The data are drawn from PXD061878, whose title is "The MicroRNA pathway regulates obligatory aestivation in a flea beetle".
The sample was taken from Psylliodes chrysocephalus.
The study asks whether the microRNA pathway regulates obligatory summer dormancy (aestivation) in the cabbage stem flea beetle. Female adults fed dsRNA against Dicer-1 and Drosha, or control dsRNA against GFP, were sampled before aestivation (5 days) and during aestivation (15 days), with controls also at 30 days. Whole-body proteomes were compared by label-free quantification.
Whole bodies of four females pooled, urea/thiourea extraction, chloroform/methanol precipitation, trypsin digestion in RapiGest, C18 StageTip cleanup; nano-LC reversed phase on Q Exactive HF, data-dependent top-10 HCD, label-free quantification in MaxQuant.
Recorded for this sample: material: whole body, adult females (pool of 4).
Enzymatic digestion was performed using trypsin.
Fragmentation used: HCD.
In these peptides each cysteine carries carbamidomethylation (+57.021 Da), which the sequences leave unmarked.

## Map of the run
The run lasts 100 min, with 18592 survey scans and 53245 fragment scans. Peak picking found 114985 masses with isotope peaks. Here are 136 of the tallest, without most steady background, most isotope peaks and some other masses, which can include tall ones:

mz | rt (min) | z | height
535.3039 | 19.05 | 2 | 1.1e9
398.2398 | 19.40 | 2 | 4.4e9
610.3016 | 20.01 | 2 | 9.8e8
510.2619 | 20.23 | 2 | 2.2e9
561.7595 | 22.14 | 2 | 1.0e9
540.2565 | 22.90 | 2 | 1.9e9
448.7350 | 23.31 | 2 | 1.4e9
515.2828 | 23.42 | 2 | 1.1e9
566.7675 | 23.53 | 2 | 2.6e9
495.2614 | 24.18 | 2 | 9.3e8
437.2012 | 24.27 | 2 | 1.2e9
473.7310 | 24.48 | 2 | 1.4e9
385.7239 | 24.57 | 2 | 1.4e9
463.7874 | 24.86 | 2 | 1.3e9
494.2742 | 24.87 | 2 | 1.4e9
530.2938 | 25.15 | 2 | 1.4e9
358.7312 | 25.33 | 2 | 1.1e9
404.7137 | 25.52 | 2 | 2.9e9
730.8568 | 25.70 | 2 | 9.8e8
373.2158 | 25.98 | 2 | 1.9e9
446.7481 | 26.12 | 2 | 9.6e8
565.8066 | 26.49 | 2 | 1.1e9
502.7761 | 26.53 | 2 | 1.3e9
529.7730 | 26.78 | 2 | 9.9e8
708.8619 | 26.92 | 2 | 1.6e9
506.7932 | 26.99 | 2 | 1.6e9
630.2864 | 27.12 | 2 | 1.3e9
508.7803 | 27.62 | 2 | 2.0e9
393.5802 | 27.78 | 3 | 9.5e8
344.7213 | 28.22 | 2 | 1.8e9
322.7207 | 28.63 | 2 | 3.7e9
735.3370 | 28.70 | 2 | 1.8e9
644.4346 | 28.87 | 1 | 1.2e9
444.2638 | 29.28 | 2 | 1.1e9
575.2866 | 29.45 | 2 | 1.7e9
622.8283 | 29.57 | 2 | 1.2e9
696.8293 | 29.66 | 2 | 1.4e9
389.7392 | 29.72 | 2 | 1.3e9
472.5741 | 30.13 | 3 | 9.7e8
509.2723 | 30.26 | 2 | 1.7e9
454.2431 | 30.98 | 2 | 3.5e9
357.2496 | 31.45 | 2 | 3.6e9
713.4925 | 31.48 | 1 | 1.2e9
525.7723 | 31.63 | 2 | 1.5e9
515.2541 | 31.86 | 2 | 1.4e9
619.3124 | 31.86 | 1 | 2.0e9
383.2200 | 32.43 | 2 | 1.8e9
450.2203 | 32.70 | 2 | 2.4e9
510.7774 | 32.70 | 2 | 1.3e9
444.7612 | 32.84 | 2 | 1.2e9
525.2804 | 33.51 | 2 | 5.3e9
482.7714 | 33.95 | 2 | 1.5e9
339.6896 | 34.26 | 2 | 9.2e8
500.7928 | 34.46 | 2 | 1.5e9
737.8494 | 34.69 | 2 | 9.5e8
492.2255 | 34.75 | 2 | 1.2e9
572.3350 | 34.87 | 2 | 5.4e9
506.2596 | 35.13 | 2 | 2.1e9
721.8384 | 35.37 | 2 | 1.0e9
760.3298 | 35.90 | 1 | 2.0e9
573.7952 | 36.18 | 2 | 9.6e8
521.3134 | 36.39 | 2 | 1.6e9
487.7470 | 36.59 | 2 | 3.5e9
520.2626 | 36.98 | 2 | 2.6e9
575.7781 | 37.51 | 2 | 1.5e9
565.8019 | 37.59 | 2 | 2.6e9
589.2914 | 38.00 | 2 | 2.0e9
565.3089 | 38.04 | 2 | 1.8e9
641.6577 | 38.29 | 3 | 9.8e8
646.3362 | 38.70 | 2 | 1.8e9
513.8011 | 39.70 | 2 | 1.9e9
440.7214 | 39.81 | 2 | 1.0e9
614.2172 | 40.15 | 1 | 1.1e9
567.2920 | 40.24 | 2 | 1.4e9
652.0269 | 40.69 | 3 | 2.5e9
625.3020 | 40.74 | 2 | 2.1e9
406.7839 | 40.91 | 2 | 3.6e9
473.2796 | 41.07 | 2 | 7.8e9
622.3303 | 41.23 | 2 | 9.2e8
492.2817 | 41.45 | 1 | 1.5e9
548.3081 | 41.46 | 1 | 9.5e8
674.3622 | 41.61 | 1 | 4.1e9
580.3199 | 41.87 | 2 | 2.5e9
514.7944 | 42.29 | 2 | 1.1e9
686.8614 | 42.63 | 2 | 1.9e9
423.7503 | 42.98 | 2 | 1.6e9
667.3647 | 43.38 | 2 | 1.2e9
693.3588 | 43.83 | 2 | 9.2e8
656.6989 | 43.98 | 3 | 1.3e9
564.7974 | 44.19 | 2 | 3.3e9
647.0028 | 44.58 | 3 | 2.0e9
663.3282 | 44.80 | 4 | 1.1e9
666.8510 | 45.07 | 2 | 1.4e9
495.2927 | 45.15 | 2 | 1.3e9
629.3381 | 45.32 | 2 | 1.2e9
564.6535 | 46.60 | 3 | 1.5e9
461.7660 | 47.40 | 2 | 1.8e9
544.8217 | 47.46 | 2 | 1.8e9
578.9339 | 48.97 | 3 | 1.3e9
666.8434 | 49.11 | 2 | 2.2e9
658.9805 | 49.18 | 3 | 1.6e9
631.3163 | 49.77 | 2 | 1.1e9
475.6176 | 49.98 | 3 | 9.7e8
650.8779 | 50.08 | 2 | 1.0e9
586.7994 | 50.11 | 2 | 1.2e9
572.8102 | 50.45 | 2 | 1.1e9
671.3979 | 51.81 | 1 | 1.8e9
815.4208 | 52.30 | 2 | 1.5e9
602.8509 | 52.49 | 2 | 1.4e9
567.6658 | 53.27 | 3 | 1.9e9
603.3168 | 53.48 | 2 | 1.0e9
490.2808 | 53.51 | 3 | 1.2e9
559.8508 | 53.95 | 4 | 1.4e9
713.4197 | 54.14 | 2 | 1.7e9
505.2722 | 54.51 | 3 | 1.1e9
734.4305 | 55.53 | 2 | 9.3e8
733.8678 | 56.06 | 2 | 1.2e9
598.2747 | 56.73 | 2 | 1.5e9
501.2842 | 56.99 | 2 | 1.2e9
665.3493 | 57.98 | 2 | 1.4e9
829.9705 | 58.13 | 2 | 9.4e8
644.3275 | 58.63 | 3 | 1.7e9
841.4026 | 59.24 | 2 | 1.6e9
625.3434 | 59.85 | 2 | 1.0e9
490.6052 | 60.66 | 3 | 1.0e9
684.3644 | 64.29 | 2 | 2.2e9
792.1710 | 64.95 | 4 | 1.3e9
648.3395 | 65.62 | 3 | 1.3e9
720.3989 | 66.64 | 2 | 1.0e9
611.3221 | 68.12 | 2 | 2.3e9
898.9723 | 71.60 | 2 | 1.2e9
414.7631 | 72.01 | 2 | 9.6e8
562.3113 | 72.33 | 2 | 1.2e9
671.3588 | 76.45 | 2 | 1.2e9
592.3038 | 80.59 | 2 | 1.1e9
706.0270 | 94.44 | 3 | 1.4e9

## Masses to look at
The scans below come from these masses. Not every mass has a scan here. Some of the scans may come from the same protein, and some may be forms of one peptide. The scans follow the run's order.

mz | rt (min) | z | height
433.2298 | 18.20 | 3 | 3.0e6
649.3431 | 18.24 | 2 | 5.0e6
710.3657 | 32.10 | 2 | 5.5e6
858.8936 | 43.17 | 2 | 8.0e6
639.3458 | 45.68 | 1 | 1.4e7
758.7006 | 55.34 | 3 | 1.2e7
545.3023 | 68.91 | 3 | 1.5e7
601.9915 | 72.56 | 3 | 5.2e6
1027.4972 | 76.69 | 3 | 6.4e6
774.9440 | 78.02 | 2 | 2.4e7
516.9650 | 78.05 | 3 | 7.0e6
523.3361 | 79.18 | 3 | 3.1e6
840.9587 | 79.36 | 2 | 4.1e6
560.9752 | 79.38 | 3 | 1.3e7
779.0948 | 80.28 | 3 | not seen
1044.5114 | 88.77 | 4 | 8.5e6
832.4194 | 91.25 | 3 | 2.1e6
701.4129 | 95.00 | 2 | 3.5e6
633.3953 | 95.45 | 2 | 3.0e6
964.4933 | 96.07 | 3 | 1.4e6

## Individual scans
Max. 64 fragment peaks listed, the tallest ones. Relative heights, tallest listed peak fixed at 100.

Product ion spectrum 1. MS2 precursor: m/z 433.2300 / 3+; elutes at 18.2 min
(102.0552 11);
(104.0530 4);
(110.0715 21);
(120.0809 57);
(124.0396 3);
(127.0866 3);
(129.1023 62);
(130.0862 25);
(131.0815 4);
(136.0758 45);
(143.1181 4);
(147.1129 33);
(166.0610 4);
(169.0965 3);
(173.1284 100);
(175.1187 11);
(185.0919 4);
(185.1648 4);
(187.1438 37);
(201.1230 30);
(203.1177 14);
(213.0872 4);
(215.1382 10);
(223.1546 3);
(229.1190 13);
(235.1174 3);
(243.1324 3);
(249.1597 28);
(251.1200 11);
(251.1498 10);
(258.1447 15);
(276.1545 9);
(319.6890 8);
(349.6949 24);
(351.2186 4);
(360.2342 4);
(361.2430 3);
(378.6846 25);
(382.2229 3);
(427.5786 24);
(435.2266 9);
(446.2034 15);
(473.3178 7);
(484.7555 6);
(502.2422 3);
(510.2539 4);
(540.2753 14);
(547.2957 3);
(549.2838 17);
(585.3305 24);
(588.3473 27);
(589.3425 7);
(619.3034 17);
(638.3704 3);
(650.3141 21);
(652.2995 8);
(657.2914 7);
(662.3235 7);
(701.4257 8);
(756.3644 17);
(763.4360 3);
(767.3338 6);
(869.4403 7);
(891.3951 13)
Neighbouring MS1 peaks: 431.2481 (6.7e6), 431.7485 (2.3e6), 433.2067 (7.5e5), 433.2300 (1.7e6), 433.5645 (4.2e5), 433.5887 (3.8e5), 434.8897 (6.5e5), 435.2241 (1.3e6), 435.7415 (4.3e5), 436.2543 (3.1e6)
Annotated peaks:
- y1, 147.1129
- y2, 276.1545
- y6, 619.3034
- y7, 756.3644
- y7++, 378.6846
- y8, 869.4403
- y8++, 435.2266
- y9++, 484.7555
- y10++, 549.2838
- b2, 201.1230
- y1-H2O, 129.1023
- y1-NH3, 130.0862
- y2-H2O, 258.1447
- y10-H2O++, 540.2753
- a2, 173.1284
- imm E, 102.0552
- imm H, 110.0715
Interpretation: SLEVIHGANTEK
Estimated probability: 0.99

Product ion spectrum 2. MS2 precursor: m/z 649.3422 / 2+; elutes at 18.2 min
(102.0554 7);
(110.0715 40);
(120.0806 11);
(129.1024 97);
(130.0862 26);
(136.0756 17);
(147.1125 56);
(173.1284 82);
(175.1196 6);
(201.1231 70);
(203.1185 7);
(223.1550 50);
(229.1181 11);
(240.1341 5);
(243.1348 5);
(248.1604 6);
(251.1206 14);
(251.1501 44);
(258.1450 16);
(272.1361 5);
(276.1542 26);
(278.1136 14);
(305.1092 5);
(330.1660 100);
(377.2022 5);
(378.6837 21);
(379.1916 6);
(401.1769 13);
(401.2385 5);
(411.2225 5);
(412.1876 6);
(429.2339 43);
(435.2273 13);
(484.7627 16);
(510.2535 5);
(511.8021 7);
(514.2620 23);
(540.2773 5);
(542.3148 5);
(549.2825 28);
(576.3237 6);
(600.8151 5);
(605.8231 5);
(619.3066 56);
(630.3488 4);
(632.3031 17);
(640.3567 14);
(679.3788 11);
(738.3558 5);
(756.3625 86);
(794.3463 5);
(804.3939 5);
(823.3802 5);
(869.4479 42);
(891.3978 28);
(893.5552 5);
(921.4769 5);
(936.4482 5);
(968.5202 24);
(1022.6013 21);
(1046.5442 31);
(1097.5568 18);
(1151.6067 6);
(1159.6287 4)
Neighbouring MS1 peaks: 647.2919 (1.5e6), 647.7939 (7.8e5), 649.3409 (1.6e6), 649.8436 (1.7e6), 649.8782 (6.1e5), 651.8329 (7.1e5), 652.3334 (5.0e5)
Same neutral mass as scan 1, at another charge and at about the same time. The peaks in common include scan 1's y2, y6, y7, y7++, y8, y8++, y9++ and y10++.
Annotated peaks:
- y1, 147.1125
- y2, 276.1542
- y3, 377.2022
- y6, 619.3066
- y7, 756.3625
- y7++, 378.6837
- y8, 869.4479
- y8++, 435.2273
- y9, 968.5202
- y9++, 484.7627
- y10, 1097.5568
- y10++, 549.2825
- y11++, 605.8231
- b2, 201.1231
- b3, 330.1660
- b4, 429.2339
- b5, 542.3148
- b6, 679.3788
- b9, 921.4769
- y1-H2O, 129.1024
- y1-NH3, 130.0862
- y2-H2O, 258.1450
- y7-H2O, 738.3558
- y10-H2O++, 540.2773
- b4-H2O, 411.2225
- a2, 173.1284
- a4, 401.2385
- int. IH-CO, 223.1550
- int. EV, 229.1181
- int. LE, 243.1348
- int. IH, 251.1501
- imm E, 102.0554
- imm H, 110.0715
Interpretation: SLEVIHGANTEK
Estimated probability: 0.99

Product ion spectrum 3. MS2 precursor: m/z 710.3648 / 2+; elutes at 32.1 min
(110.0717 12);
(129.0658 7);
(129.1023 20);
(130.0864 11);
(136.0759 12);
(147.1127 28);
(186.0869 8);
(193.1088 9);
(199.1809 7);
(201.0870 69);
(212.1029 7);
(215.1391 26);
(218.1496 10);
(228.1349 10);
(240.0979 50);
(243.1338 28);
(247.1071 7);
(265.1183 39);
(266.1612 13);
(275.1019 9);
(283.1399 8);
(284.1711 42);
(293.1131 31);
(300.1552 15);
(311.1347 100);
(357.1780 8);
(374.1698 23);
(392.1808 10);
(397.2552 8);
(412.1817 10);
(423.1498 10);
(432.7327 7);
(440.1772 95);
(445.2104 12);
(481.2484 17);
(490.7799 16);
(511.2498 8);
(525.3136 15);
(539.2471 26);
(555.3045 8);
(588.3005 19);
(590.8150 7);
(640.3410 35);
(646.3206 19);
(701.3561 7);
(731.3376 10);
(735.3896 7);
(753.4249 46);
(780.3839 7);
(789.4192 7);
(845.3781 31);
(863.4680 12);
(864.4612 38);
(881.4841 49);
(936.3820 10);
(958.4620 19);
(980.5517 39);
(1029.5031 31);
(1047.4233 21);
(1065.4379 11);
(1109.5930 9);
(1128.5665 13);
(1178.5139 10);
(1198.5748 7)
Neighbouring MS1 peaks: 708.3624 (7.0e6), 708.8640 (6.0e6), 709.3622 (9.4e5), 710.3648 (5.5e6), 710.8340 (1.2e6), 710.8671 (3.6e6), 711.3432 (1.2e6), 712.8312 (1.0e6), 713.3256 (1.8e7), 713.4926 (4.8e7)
Annotated peaks:
- y1, 147.1127
- y2, 284.1711
- y3, 397.2552
- y4, 525.3136
- y5, 640.3410
- y6, 753.4249
- y7, 881.4841
- y8, 980.5517
- y8++, 490.7799
- y9, 1109.5930
- y9++, 555.3045
- y10++, 590.8150
- b2, 240.0979
- b3, 311.1347
- b4, 440.1772
- b5, 539.2471
- b7, 780.3839
- y1-H2O, 129.1023
- y1-NH3, 130.0864
- y2-H2O, 266.1612
- y7-H2O, 863.4680
- y7-NH3, 864.4612
- y7-NH3++, 432.7327
- b4-NH3, 423.1498
- a2, 212.1029
- a3, 283.1399
- a4, 412.1817
- a5, 511.2498
- parent-H2O++, 701.3561
- int. AE, 201.0870
- int. VQ, 228.1349
- int. AEV, 300.1552
- int. EVQ, 357.1780
- imm H, 110.0717
Interpretation: [Gln->pyro-Glu]-QQAEVQLDQIHK
Estimated probability: 0.99
Likely interfering peptide: EYVAINSYGYNK, 2+, precursor 710.84. Ions: b2 293.1131, b3 392.1808, y6 731.3376, y7 845.3781, y8 958.4620, y9 1029.5031, y10 1128.5665

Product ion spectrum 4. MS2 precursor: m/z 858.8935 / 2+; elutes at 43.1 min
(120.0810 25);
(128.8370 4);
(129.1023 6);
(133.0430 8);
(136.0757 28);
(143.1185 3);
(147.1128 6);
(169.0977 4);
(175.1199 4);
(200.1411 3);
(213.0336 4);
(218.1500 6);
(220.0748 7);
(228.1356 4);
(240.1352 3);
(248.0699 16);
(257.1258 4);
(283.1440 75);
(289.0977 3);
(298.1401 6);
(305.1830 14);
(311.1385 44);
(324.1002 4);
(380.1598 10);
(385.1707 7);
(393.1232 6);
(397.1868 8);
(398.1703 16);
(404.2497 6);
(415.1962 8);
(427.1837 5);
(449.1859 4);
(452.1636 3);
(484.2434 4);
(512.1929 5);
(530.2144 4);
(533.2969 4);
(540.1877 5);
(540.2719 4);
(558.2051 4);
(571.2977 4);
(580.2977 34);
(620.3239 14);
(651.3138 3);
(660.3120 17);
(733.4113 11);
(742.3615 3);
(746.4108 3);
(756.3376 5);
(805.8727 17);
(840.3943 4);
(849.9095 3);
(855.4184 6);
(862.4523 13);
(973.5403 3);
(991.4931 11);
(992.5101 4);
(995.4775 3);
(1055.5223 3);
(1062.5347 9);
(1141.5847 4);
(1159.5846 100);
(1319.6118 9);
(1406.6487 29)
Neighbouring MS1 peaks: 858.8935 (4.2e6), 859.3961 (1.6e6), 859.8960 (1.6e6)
Annotated peaks:
- y1, 147.1128
- y2, 218.1500
- y3, 305.1830
- y4, 404.2497
- y5, 533.2969
- y6, 620.3239
- y7, 733.4113
- y8, 862.4523
- y9, 991.4931
- y10, 1062.5347
- y11, 1159.5846
- y11++, 580.2977
- y12, 1319.6118
- y12++, 660.3120
- y13, 1406.6487
- b2, 311.1385
- b3, 398.1703
- b4, 558.2051
- y1-H2O, 129.1023
- y2-H2O, 200.1411
- y11-H2O, 1141.5847
- y11-H2O++, 571.2977
- y12-H2O++, 651.3138
- b3-H2O, 380.1598
- b4-H2O, 540.1877
- a2, 283.1440
- int. PA, 169.0977
- int. SC-CO, 220.0748
- int. SC, 248.0699
- int. PAE, 298.1401
- int. PAEE, 427.1837
- imm F, 120.0810
- imm C(cam), 133.0430
- imm Y, 136.0757
Interpretation: FYSCPAEELSEVSAK
Estimated probability: 0.99

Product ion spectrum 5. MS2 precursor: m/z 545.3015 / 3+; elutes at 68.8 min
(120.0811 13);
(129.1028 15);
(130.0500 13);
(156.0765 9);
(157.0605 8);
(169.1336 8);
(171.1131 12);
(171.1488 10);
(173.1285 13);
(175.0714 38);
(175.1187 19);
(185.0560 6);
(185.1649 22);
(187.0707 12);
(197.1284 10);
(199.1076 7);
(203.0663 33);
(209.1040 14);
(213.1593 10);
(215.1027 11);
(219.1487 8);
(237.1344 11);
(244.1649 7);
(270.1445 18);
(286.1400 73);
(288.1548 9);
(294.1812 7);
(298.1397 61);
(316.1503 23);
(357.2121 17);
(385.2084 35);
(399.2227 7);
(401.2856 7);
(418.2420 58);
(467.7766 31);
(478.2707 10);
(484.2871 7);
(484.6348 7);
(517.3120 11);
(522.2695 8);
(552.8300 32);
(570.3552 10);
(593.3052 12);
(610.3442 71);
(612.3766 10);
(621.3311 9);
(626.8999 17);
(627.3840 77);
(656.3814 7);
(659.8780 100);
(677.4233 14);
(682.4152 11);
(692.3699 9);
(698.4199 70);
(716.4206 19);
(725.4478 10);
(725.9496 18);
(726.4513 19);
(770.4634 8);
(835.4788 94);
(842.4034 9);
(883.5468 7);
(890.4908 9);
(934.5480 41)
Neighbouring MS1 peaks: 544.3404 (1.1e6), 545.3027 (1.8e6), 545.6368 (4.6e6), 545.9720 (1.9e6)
Annotated peaks:
- y1, 175.1187
- y3, 401.2856
- y5, 627.3840
- y6, 698.4199
- y7, 835.4788
- y7++, 418.2420
- y8, 934.5480
- y8++, 467.7766
- y9++, 517.3120
- y10++, 552.8300
- y11++, 610.3442
- y12++, 659.8780
- y13++, 716.4206
- b2, 203.0663
- b3, 316.1503
- b2-H2O, 185.0560
- b3-H2O, 298.1397
- a2, 175.0714
- a3, 288.1548
- int. AV, 171.1131
- int. IV-CO, 185.1649
- int. DA, 187.0707
- int. HA, 209.1040
- int. IV, 213.1593
- int. VD, 215.1027
- int. VH, 237.1344
- int. VDA, 286.1400
- int. VDAV, 385.2084
- int. IVDA, 399.2227
Interpretation: DSIVDAVVHAPELIR
Estimated probability: 0.99

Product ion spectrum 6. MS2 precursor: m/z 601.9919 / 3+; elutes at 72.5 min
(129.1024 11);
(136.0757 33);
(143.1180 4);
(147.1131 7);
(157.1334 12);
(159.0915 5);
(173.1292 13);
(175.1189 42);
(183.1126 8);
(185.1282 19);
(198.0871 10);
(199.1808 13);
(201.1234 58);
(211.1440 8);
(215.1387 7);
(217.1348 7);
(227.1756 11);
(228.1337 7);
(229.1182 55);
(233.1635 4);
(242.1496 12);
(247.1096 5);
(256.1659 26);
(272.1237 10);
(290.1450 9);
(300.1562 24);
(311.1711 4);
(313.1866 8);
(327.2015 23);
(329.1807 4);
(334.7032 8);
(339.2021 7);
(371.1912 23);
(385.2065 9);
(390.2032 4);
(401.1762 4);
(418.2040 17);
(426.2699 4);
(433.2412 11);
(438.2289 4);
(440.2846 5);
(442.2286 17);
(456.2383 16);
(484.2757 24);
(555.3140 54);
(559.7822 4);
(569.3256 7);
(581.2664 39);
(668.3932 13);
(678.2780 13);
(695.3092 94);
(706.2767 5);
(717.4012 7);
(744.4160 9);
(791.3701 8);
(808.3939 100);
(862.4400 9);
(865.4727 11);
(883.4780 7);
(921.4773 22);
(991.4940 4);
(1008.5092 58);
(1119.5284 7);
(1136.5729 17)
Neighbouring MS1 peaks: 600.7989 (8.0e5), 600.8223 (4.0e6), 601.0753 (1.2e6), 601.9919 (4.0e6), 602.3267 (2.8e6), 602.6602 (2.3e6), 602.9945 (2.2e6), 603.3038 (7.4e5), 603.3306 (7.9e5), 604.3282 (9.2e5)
Annotated peaks:
- y1, 175.1189
- y2, 290.1450
- y3, 418.2040
- y4, 581.2664
- y5, 695.3092
- y6, 808.3939
- y7, 921.4773
- y8, 1008.5092
- y9, 1136.5729
- b2, 229.1182
- b3, 300.1562
- b4, 371.1912
- b5, 484.2757
- b6, 555.3140
- b7, 668.3932
- b9, 883.4780
- y3-NH3, 401.1762
- y5-NH3, 678.2780
- y6-NH3, 791.3701
- y9-H2O++, 559.7822
- b9-H2O, 865.4727
- a2, 201.1234
- int. AI-CO, 157.1334
- int. AI, 185.1282
- int. LL-CO, 199.1808
- int. LL, 227.1756
- int. LN, 228.1337
- int. LQ, 242.1496
- int. AAI, 256.1659
- int. EAA, 272.1237
- int. LQS-H2O, 311.1711
- int. ALQ, 313.1866
- int. AAIA, 327.2015
- int. LQS, 329.1807
- int. EAAI, 385.2065
- int. IALQ, 426.2699
- imm Y, 136.0757
Interpretation: VEAAIALQSLLNYQDR
Estimated probability: 0.99

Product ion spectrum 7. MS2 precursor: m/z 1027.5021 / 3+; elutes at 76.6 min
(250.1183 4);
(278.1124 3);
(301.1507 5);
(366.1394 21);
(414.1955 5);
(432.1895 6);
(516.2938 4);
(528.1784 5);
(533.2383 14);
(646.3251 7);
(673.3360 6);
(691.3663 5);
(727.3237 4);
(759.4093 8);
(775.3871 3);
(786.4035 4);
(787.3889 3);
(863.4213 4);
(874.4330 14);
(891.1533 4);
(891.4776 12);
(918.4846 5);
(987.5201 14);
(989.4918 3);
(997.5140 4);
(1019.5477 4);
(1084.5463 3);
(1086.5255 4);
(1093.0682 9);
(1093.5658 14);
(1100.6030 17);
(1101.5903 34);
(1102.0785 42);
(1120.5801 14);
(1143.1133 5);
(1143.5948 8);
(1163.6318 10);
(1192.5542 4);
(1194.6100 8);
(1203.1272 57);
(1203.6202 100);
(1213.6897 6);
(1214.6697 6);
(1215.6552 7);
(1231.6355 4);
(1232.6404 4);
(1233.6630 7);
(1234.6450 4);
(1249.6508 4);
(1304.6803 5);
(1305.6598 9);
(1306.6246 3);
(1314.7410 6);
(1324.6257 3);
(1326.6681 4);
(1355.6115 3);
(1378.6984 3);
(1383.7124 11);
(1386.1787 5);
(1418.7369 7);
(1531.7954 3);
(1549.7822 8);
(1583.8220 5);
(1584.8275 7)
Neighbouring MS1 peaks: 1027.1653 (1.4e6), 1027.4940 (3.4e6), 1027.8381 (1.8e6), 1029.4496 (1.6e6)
Annotated peaks:
- y6, 691.3663
- y8, 918.4846
- y9, 1019.5477
- y10, 1120.5801
- y11, 1233.6630
- y12, 1304.6803
- y13, 1418.7369
- y17++, 997.5140
- b7, 786.4035
- b10, 1086.5255
- y11-H2O, 1215.6552
Interpretation: QIMTAIQGQDPEWYNALTTNLSESQLK isolated at M+1
Estimated probability: 0.50
Could also be: QIMTAIQ[Deamidated]GQDPEWYNALTTNLSESQLK 0.15; QIMTAIQGQ[Deamidated]DPEWYNALTTNLSESQLK 0.10; QIMTAIQGQDPEWYN[Deamidated]ALTTNLSESQLK 0.10

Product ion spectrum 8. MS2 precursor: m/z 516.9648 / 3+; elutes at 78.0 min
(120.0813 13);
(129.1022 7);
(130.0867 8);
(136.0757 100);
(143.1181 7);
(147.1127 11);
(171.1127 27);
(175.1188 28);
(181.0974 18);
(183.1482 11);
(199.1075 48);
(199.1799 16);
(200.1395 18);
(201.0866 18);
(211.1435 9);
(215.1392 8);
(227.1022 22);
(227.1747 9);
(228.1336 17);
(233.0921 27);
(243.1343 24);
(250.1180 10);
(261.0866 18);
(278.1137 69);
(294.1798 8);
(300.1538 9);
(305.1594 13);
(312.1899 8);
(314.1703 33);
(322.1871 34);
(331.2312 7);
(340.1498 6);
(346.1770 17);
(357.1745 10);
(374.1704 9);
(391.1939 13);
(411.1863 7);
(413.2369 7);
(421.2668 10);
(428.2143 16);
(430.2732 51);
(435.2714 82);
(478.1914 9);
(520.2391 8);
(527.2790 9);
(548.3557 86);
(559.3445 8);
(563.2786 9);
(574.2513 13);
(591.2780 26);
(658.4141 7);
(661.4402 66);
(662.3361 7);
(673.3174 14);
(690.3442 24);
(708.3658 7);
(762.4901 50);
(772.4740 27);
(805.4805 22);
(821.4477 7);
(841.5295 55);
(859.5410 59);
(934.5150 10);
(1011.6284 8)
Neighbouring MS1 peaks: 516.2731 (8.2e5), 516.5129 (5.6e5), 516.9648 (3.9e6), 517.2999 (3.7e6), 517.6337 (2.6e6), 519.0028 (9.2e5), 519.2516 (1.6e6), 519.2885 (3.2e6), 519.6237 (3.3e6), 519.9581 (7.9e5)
Annotated peaks:
- y1, 175.1188
- y2, 322.1871
- y3, 435.2714
- y4, 548.3557
- y5, 661.4402
- y6, 762.4901
- y7, 859.5410
- y7++, 430.2732
- b2, 278.1137
- b3, 391.1939
- b4, 520.2391
- b5, 591.2780
- b6, 690.3442
- y2-NH3, 305.1594
- y7-H2O, 841.5295
- y7-H2O++, 421.2668
- y9-H2O, 1011.6284
- b2-NH3, 261.0866
- b3-NH3, 374.1704
- b5-NH3, 574.2513
- b6-NH3, 673.3174
- a2, 250.1180
- a5, 563.2786
- int. AV-CO, 143.1181
- int. AV, 171.1127
- int. PT-H2O, 181.0974
- int. PT, 199.1075
- int. LI-CO, 199.1799
- int. NI-CO, 200.1395
- int. EA, 201.0866
- int. TL, 215.1392
- int. LI, 227.1747
- int. NI, 228.1336
- int. IE, 243.1343
- int. PTL-H2O, 294.1798
- int. EAV, 300.1538
- int. PTL, 312.1899
- int. IEA, 314.1703
- int. NIE, 357.1745
- int. IEAV, 413.2369
- int. NIEA, 428.2143
- imm F, 120.0813
- imm Y, 136.0757
Interpretation: YNIEAVPTLILFR
Estimated probability: 0.99

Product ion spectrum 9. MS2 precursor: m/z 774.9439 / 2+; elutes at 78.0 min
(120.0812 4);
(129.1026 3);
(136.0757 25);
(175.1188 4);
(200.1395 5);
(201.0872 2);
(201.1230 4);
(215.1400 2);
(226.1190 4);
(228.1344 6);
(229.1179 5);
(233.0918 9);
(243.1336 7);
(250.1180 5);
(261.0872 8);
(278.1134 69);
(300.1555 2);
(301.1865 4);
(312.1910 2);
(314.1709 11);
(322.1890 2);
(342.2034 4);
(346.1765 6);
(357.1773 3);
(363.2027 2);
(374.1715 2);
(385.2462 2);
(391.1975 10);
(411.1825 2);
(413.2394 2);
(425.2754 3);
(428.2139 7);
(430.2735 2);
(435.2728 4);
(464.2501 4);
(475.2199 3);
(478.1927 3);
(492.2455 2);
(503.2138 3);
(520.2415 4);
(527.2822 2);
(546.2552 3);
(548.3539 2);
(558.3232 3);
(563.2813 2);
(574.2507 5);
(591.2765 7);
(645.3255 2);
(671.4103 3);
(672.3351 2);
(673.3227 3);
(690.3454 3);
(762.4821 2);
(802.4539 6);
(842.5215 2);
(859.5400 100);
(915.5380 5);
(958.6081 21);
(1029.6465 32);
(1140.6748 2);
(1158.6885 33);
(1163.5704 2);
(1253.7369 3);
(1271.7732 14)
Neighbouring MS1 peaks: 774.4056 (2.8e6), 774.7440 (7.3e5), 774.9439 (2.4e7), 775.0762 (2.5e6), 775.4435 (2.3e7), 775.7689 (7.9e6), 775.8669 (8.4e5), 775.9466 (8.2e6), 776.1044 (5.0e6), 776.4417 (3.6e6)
The same neutral mass as scan 8, in a different charge state and at about the same time. Shared peaks include that scan's b6, y1, y2, y3, y4, y6, y7 and y7++.
Annotated peaks:
- y1, 175.1188
- y2, 322.1890
- y3, 435.2728
- y4, 548.3539
- y6, 762.4821
- y7, 859.5400
- y7++, 430.2735
- y8, 958.6081
- y9, 1029.6465
- y10, 1158.6885
- y11, 1271.7732
- b2, 278.1134
- b3, 391.1975
- b4, 520.2415
- b5, 591.2765
- b6, 690.3454
- y10-H2O, 1140.6748
- b2-NH3, 261.0872
- b3-NH3, 374.1715
- b4-NH3, 503.2138
- b5-NH3, 574.2507
- b6-H2O, 672.3351
- b6-NH3, 673.3227
- a2, 250.1180
- a3, 363.2027
- a4, 492.2455
- a5, 563.2813
- int. NI-CO, 200.1395
- int. EA, 201.0872
- int. TL, 215.1400
- int. NI, 228.1344
- int. IE, 243.1336
- int. EAV, 300.1555
- int. PTL, 312.1910
- int. IEA, 314.1709
- int. NIE, 357.1773
- int. IEAV, 413.2394
- int. PTLI, 425.2754
- int. NIEA, 428.2139
- imm F, 120.0812
- imm Y, 136.0757
Interpretation: YNIEAVPTLILFR
Estimated probability: 0.99
Likely interfering peptide: EVIISGGTINSPQILMLSGIGPK, 3+, precursor 775.44. Ions: b2 229.1179, y3 301.1865, b3 342.2034, y6 558.3232, y7 671.4103, y8 802.4539, y9 915.5380

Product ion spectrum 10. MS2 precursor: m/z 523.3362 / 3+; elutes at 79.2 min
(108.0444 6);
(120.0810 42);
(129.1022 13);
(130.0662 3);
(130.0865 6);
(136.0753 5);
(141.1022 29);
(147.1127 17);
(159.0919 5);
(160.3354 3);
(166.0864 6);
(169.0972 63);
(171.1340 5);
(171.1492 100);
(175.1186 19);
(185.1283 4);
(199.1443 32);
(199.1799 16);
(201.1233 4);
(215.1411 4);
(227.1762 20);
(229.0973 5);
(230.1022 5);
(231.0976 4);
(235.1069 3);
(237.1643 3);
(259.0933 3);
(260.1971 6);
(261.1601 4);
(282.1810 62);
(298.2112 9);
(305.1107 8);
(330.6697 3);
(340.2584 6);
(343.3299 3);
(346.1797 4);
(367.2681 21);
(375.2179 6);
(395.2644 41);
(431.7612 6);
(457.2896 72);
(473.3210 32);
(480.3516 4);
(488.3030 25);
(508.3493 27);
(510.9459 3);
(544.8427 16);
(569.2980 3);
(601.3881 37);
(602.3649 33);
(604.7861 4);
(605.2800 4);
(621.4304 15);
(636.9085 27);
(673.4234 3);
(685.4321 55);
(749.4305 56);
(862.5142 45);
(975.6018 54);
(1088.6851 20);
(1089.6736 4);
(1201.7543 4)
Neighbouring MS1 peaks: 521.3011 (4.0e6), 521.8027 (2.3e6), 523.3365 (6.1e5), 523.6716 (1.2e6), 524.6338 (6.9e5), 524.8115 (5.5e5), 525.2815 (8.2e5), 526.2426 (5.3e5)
Annotated peaks:
- y1, 175.1186
- y4, 473.3210
- y4++, 237.1643
- y5, 602.3649
- y6, 749.4305
- y6++, 375.2179
- y7, 862.5142
- y7++, 431.7612
- y8, 975.6018
- y8++, 488.3030
- y9, 1088.6851
- y9++, 544.8427
- y10, 1201.7543
- y10++, 601.3881
- y11++, 636.9085
- y12++, 685.4321
- y12+++, 457.2896
- b2, 199.1443
- a2, 171.1492
- int. PA-CO, 141.1022
- int. PA, 169.0972
- int. AL, 185.1283
- int. LI-CO, 199.1799
- int. LI, 227.1762
- int. LF, 261.1601
- int. PAL, 282.1810
- int. ALI, 298.2112
- int. LIL, 340.2584
- int. PALI, 395.2644
- int. PALIL, 508.3493
- int. PALILL, 621.4304
- imm F, 120.0810
Interpretation: VVPALILLFEGLKR
Estimated probability: 0.99

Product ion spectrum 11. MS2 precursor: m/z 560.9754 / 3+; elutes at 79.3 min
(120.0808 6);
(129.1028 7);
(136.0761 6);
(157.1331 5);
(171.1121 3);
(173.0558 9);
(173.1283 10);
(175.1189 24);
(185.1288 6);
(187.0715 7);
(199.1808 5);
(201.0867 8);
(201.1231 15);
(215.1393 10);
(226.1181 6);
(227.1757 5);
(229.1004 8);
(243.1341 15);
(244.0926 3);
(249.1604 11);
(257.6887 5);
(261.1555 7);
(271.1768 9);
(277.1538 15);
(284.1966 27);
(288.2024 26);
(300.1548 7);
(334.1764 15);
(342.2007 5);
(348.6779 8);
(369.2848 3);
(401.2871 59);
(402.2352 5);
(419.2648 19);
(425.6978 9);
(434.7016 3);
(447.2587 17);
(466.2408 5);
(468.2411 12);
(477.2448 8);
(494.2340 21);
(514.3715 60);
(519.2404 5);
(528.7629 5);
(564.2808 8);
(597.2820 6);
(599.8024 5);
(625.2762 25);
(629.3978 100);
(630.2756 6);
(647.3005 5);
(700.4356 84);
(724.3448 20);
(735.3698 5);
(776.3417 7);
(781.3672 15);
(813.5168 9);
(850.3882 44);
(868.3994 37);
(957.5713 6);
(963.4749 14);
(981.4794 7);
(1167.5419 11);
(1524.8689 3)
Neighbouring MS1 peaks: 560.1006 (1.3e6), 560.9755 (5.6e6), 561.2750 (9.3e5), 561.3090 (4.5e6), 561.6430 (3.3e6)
Annotated peaks:
- y1, 175.1189
- y2, 288.2024
- y3, 401.2871
- y4, 514.3715
- y4++, 257.6887
- y5, 629.3978
- y6, 700.4356
- y7, 813.5168
- y9, 957.5713
- b2, 173.0558
- b3, 244.0926
- b5, 494.2340
- b6, 625.2762
- b7, 724.3448
- b8, 781.3672
- b9, 868.3994
- b9++, 434.7016
- b10, 981.4794
- b12, 1167.5419
- y2-NH3, 271.1768
- b9-H2O, 850.3882
- b9-H2O++, 425.6978
- b10-H2O, 963.4749
- a5, 466.2408
- a6, 597.2820
- int. AL-CO, 157.1331
- int. SL-CO, 173.1283
- int. AL, 185.1288
- int. AD, 187.0715
- int. IL-CO, 199.1808
- int. SL, 201.1231
- int. IL, 227.1757
- int. LAD, 300.1548
- int. DIL, 342.2007
Interpretation: DGALHMVGSLADILLR
Estimated probability: 0.99

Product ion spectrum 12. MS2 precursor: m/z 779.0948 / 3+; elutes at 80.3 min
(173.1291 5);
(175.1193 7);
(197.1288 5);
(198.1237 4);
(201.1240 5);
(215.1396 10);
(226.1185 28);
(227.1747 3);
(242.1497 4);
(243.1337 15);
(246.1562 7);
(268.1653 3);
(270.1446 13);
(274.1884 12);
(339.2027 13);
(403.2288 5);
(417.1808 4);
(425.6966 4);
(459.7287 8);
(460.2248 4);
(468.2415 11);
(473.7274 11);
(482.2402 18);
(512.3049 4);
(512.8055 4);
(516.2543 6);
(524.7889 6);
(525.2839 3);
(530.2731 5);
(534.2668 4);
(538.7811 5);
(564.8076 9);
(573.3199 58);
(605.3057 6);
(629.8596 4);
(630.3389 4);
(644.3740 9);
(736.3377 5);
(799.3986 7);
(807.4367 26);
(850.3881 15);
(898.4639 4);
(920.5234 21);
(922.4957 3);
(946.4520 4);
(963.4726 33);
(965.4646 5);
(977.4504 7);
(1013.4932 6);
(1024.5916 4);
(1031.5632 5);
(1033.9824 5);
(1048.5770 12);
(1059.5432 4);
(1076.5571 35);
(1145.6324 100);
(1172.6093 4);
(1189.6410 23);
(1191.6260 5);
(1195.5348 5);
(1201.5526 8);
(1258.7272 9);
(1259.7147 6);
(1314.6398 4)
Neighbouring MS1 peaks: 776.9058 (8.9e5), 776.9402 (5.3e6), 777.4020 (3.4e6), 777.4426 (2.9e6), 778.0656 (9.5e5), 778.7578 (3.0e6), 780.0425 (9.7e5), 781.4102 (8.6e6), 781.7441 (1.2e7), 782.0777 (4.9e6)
Annotated peaks:
- y1, 175.1193
- y2, 274.1884
- y3, 403.2288
- y5, 644.3740
- y6, 807.4367
- y7, 920.5234
- y8, 1048.5770
- y8++, 524.7889
- y9, 1145.6324
- y9++, 573.3199
- y10, 1258.7272
- y10++, 629.8596
- b3, 268.1653
- b5, 534.2668
- b6, 605.3057
- b7, 736.3377
- b8, 850.3881
- b8++, 425.6966
- b9, 963.4726
- b9++, 482.2402
- b10, 1076.5571
- b10++, 538.7811
- b11, 1189.6410
- y8-NH3, 1031.5632
- y9-NH3++, 564.8076
- b5-H2O, 516.2543
- b8-NH3++, 417.1808
- b9-NH3, 946.4520
- b9-NH3++, 473.7274
- b10-NH3++, 530.2731
- b11-NH3, 1172.6093
- int. PQ-CO, 198.1237
- int. LE-CO, 215.1396
- int. PQ, 226.1185
- int. LL, 227.1747
- int. QL, 242.1497
- int. LE, 243.1337
- int. LPQ, 339.2027
Interpretation: GPLHEAMNLLLPQLYQLEVR isolated at M+1
Estimated probability: 0.99

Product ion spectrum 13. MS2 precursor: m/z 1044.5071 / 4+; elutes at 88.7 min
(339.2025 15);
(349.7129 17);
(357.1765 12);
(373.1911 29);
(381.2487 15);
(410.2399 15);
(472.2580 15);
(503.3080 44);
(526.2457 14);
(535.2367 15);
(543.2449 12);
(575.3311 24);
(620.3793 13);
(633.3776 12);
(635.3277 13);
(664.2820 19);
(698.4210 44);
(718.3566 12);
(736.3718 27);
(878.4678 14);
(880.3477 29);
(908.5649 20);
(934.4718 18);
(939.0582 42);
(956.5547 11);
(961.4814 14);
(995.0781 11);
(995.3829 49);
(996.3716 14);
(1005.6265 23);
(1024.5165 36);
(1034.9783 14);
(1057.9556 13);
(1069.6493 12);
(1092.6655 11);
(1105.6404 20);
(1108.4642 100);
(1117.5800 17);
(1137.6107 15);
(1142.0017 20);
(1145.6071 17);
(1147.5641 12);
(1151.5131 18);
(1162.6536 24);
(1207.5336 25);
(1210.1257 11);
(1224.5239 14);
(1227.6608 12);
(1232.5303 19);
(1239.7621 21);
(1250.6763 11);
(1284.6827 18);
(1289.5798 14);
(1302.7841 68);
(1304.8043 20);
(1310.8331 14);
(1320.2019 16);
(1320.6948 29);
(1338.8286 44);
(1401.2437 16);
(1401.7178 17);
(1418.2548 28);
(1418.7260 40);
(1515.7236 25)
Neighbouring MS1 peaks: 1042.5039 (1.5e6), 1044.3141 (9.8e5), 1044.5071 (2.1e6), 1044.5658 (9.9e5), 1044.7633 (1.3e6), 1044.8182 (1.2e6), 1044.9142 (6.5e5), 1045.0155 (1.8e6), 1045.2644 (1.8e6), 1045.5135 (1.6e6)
Annotated peaks:
- y5, 535.2367
- y6, 664.2820
- y8, 880.3477
- y9, 995.3829
- y10, 1108.4642
- y11, 1207.5336
- y27++, 1515.7236
- b3, 373.1911
- b4, 472.2580
- b5, 635.3277
- b6, 736.3718
- b8, 961.4814
- b10, 1145.6071
- b6-H2O, 718.3566
- int. PQL, 339.2025
- int. PIAV, 381.2487
- int. PQLA, 410.2399
- int. PQLAPI, 620.3793
Interpretation: LVCVYTPQLAPIAVEICQHLATTFNQVLDTDEGSDEK
Estimated probability: 0.90

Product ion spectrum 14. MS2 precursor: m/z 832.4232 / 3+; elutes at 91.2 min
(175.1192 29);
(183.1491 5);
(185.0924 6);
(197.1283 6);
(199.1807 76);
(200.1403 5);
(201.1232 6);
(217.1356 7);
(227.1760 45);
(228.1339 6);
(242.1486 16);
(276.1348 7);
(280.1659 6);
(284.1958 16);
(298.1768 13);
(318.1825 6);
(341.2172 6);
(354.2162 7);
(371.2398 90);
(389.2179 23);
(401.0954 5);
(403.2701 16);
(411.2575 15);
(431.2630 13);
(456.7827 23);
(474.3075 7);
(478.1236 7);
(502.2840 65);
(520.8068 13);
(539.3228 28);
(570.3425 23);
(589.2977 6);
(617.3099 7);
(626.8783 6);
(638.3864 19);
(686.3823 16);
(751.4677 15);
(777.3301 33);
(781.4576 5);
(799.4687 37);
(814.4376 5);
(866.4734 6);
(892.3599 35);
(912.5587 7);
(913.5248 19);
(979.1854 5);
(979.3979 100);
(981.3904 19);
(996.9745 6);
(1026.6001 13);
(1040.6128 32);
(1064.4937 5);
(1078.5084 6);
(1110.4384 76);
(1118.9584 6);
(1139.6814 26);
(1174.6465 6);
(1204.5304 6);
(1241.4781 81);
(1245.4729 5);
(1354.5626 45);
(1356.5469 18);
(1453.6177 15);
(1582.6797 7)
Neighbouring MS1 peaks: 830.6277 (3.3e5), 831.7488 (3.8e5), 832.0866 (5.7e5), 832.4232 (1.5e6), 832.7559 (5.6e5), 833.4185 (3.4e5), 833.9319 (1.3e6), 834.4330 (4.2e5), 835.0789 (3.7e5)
Annotated peaks:
- y1, 175.1192
- y3, 371.2398
- y4, 502.2840
- y5, 617.3099
- y6, 777.3301
- y7, 892.3599
- y8, 979.3979
- y9, 1110.4384
- y10, 1241.4781
- y11, 1354.5626
- y12, 1453.6177
- b2, 227.1760
- b3, 284.1958
- b4, 431.2630
- b7, 686.3823
- b8, 799.4687
- b9, 912.5587
- b10, 1040.6128
- b11, 1139.6814
- y3-NH3, 354.2162
- b8-H2O, 781.4576
- a2, 199.1807
- a4, 403.2701
- int. PS, 185.0924
- int. PV, 197.1283
- int. QV-CO, 200.1403
- int. SL, 201.1232
- int. QV, 228.1339
- int. LQ, 242.1486
- int. GFA, 276.1348
- int. PSL-H2O, 280.1659
- int. PSL, 298.1768
- int. IGF, 318.1825
- int. LQV, 341.2172
- int. IGFA, 389.2179
- int. PSLL, 411.2575
- int. SDCD, 478.1236
- int. PSLLQV, 638.3864
Interpretation: IIGFAPSLLQVIMMSDCDMPVR isolated at M+2
Estimated probability: 0.99

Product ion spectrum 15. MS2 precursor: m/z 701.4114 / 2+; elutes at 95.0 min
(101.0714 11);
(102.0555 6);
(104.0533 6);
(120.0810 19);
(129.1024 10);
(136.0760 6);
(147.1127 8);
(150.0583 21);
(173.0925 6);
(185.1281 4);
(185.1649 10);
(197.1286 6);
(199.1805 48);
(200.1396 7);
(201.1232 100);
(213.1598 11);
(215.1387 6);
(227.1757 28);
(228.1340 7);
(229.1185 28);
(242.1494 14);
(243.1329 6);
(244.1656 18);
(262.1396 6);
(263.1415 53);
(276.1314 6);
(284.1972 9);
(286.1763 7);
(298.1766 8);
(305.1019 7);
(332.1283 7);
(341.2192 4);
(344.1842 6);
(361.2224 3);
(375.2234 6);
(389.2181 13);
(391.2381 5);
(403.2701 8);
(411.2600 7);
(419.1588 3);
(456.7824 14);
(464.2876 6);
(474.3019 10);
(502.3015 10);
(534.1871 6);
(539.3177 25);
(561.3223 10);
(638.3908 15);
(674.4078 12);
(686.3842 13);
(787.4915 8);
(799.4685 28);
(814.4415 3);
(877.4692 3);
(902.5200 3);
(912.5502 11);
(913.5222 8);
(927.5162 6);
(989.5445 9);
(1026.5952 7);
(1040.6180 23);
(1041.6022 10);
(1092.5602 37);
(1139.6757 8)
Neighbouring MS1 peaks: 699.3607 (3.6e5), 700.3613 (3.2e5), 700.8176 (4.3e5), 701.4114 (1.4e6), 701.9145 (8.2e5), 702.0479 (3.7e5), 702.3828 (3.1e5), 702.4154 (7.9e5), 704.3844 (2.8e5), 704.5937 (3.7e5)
Annotated peaks:
- y1, 150.0583
- y2, 263.1415
- b2, 227.1757
- b3, 284.1972
- b5, 502.3015
- b7, 686.3842
- b8, 799.4685
- b9, 912.5502
- b10, 1040.6180
- b11, 1139.6757
- a2, 199.1805
- int. GFA, 276.1314
- int. PSL, 298.1766
- int. LQV, 341.2192
- int. IGFA, 389.2181
- int. PSLL, 411.2600
- int. PSLLQ, 539.3177
- imm Q, 101.0714
- imm M, 104.0533
- imm F, 120.0810
Interpretation: IIGFAPSLLQVIM
Estimated probability: 0.99

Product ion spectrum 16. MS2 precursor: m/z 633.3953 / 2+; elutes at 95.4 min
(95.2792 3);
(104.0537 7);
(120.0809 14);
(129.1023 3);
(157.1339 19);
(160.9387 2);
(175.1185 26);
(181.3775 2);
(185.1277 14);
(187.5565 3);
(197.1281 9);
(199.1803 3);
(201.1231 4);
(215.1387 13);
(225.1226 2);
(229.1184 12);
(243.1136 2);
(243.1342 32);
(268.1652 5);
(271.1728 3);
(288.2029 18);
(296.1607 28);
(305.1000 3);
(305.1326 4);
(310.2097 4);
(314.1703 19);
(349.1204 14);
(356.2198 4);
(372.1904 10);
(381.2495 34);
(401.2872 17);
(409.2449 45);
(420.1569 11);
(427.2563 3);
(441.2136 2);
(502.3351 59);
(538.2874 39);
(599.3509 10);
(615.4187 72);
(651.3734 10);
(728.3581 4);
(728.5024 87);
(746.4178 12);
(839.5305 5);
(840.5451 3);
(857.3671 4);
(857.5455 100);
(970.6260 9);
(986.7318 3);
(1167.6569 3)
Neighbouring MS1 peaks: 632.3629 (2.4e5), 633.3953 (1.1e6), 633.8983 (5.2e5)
Annotated peaks:
- y1, 175.1185
- y2, 288.2029
- y3, 401.2872
- y4, 502.3351
- y5, 615.4187
- y6, 728.5024
- y7, 857.5455
- y8, 970.6260
- b2, 225.1226
- b3, 296.1607
- b4, 409.2449
- b5, 538.2874
- b6, 651.3734
- y2-NH3, 271.1728
- y7-H2O, 839.5305
- a2, 197.1281
- a3, 268.1652
- a4, 381.2495
- int. IA-CO, 157.1339
- int. IA, 185.1277
- int. LT, 215.1387
- int. LE, 243.1342
- int. ALE, 314.1703
- int. LEL, 356.2198
- int. IALE, 427.2563
Interpretation: [Gln->pyro-Glu]-QIALELLTIIR
Estimated probability: 0.99

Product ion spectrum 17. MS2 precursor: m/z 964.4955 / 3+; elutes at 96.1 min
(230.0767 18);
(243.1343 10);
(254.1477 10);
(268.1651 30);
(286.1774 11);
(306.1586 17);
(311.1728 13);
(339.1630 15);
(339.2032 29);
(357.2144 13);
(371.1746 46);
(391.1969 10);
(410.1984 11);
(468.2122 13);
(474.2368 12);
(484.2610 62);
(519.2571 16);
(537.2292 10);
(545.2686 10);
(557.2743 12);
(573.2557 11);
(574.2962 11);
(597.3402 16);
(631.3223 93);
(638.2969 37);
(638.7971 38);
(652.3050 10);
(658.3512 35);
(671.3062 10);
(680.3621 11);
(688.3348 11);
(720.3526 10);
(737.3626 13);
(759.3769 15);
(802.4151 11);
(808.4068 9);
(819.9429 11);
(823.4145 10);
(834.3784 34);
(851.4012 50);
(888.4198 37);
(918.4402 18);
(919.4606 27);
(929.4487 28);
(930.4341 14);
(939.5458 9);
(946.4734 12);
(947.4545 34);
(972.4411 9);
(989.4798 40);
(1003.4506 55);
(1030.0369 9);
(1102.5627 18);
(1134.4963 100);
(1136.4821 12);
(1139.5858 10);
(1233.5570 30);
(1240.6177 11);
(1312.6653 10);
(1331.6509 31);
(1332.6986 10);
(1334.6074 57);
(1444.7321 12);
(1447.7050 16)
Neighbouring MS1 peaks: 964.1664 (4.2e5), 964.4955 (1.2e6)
Annotated peaks:
- y2, 306.1586
- y5, 631.3223
- y6, 759.3769
- y7, 888.4198
- y8, 1003.4506
- y9, 1134.4963
- y10, 1233.5570
- y11, 1334.6074
- y12, 1447.7050
- b3, 286.1774
- b4, 357.2144
- b6, 545.2686
- b7, 658.3512
- b3-H2O, 268.1651
- b4-H2O, 339.2032
- b13-H2O, 1312.6653
Interpretation: AITAMGLLN[Deamidated]TIETLLTVMDEQPEVMR isolated at M+1
Estimated probability: 0.70
Could also be: AITAMGLLNTIETLLTVMDEQPEVMR isolated at M+2 0.20

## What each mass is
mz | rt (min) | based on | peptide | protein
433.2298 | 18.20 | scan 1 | SLEVIHGANTEK | Glutaredoxin 3 (A0A9P0CLJ3)
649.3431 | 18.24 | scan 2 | SLEVIHGANTEK | Glutaredoxin 3 (A0A9P0CLJ3)
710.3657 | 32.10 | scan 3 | [Gln->pyro-Glu]-QQAEVQLDQIHK | Importin N-terminal domain-containing protein (A0A9P0G7Q8)
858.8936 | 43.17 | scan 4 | FYSCPAEELSEVSAK | Glutaredoxin 3 (A0A9P0CLJ3)
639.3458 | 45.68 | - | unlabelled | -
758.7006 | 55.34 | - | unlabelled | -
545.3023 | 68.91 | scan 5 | DSIVDAVVHAPELIR | Importin N-terminal domain-containing protein (A0A9P0G7Q8)
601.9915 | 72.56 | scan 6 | VEAAIALQSLLNYQDR | Importin N-terminal domain-containing protein (A0A9P0G7Q8)
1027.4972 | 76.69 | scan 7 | QIMTAIQGQDPEWYNALTTNLSESQLK isolated at M+1 (uncertain) | Importin N-terminal domain-containing protein (A0A9P0G7Q8)
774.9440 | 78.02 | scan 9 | YNIEAVPTLILFR | Glutaredoxin 3 (A0A9P0CLJ3)
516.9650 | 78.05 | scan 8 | YNIEAVPTLILFR | Glutaredoxin 3 (A0A9P0CLJ3)
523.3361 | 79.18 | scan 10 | VVPALILLFEGLKR | Importin N-terminal domain-containing protein (A0A9P0G7Q8)
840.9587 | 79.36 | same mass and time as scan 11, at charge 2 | DGALHMVGSLADILLR | Importin N-terminal domain-containing protein (A0A9P0G7Q8)
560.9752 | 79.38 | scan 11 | DGALHMVGSLADILLR | Importin N-terminal domain-containing protein (A0A9P0G7Q8)
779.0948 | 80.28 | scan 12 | GPLHEAMNLLLPQLYQLEVR isolated at M+1 | Importin N-terminal domain-containing protein (A0A9P0G7Q8)
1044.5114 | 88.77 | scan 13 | LVCVYTPQLAPIAVEICQHLATTFNQVLDTDEGSDEK | Importin N-terminal domain-containing protein (A0A9P0G7Q8)
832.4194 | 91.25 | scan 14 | IIGFAPSLLQVIMMSDCDMPVR isolated at M+2 | Importin N-terminal domain-containing protein (A0A9P0G7Q8)
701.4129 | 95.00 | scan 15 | IIGFAPSLLQVIM | Importin N-terminal domain-containing protein (A0A9P0G7Q8)
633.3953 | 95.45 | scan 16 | [Gln->pyro-Glu]-QIALELLTIIR | Importin N-terminal domain-containing protein (A0A9P0G7Q8)
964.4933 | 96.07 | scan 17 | AITAMGLLN[Deamidated]TIETLLTVMDEQPEVMR isolated at M+1 (uncertain) | Importin N-terminal domain-containing protein (A0A9P0G7Q8)

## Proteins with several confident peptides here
- Scans 1, 2, 4, 8 and 9: 3 peptides of Glutaredoxin 3 (PSYICH_LOCUS1721, A0A9P0CLJ3). These scans cover residues 54-81 and 85-96 of its 214 residues.
- Scans 3, 5, 6, 7, 10, 11, 12, 13, 14, 15, 16 and 17: 12 peptides of Importin N-terminal domain-containing protein (PSYICH_LOCUS637, A0A9P0G7Q8). These scans cover residues 20-53, 93-107, 168-187, 430-445, 515-530, 541-551, 565-627, 851-864 and 972-998 of its 1043 residues.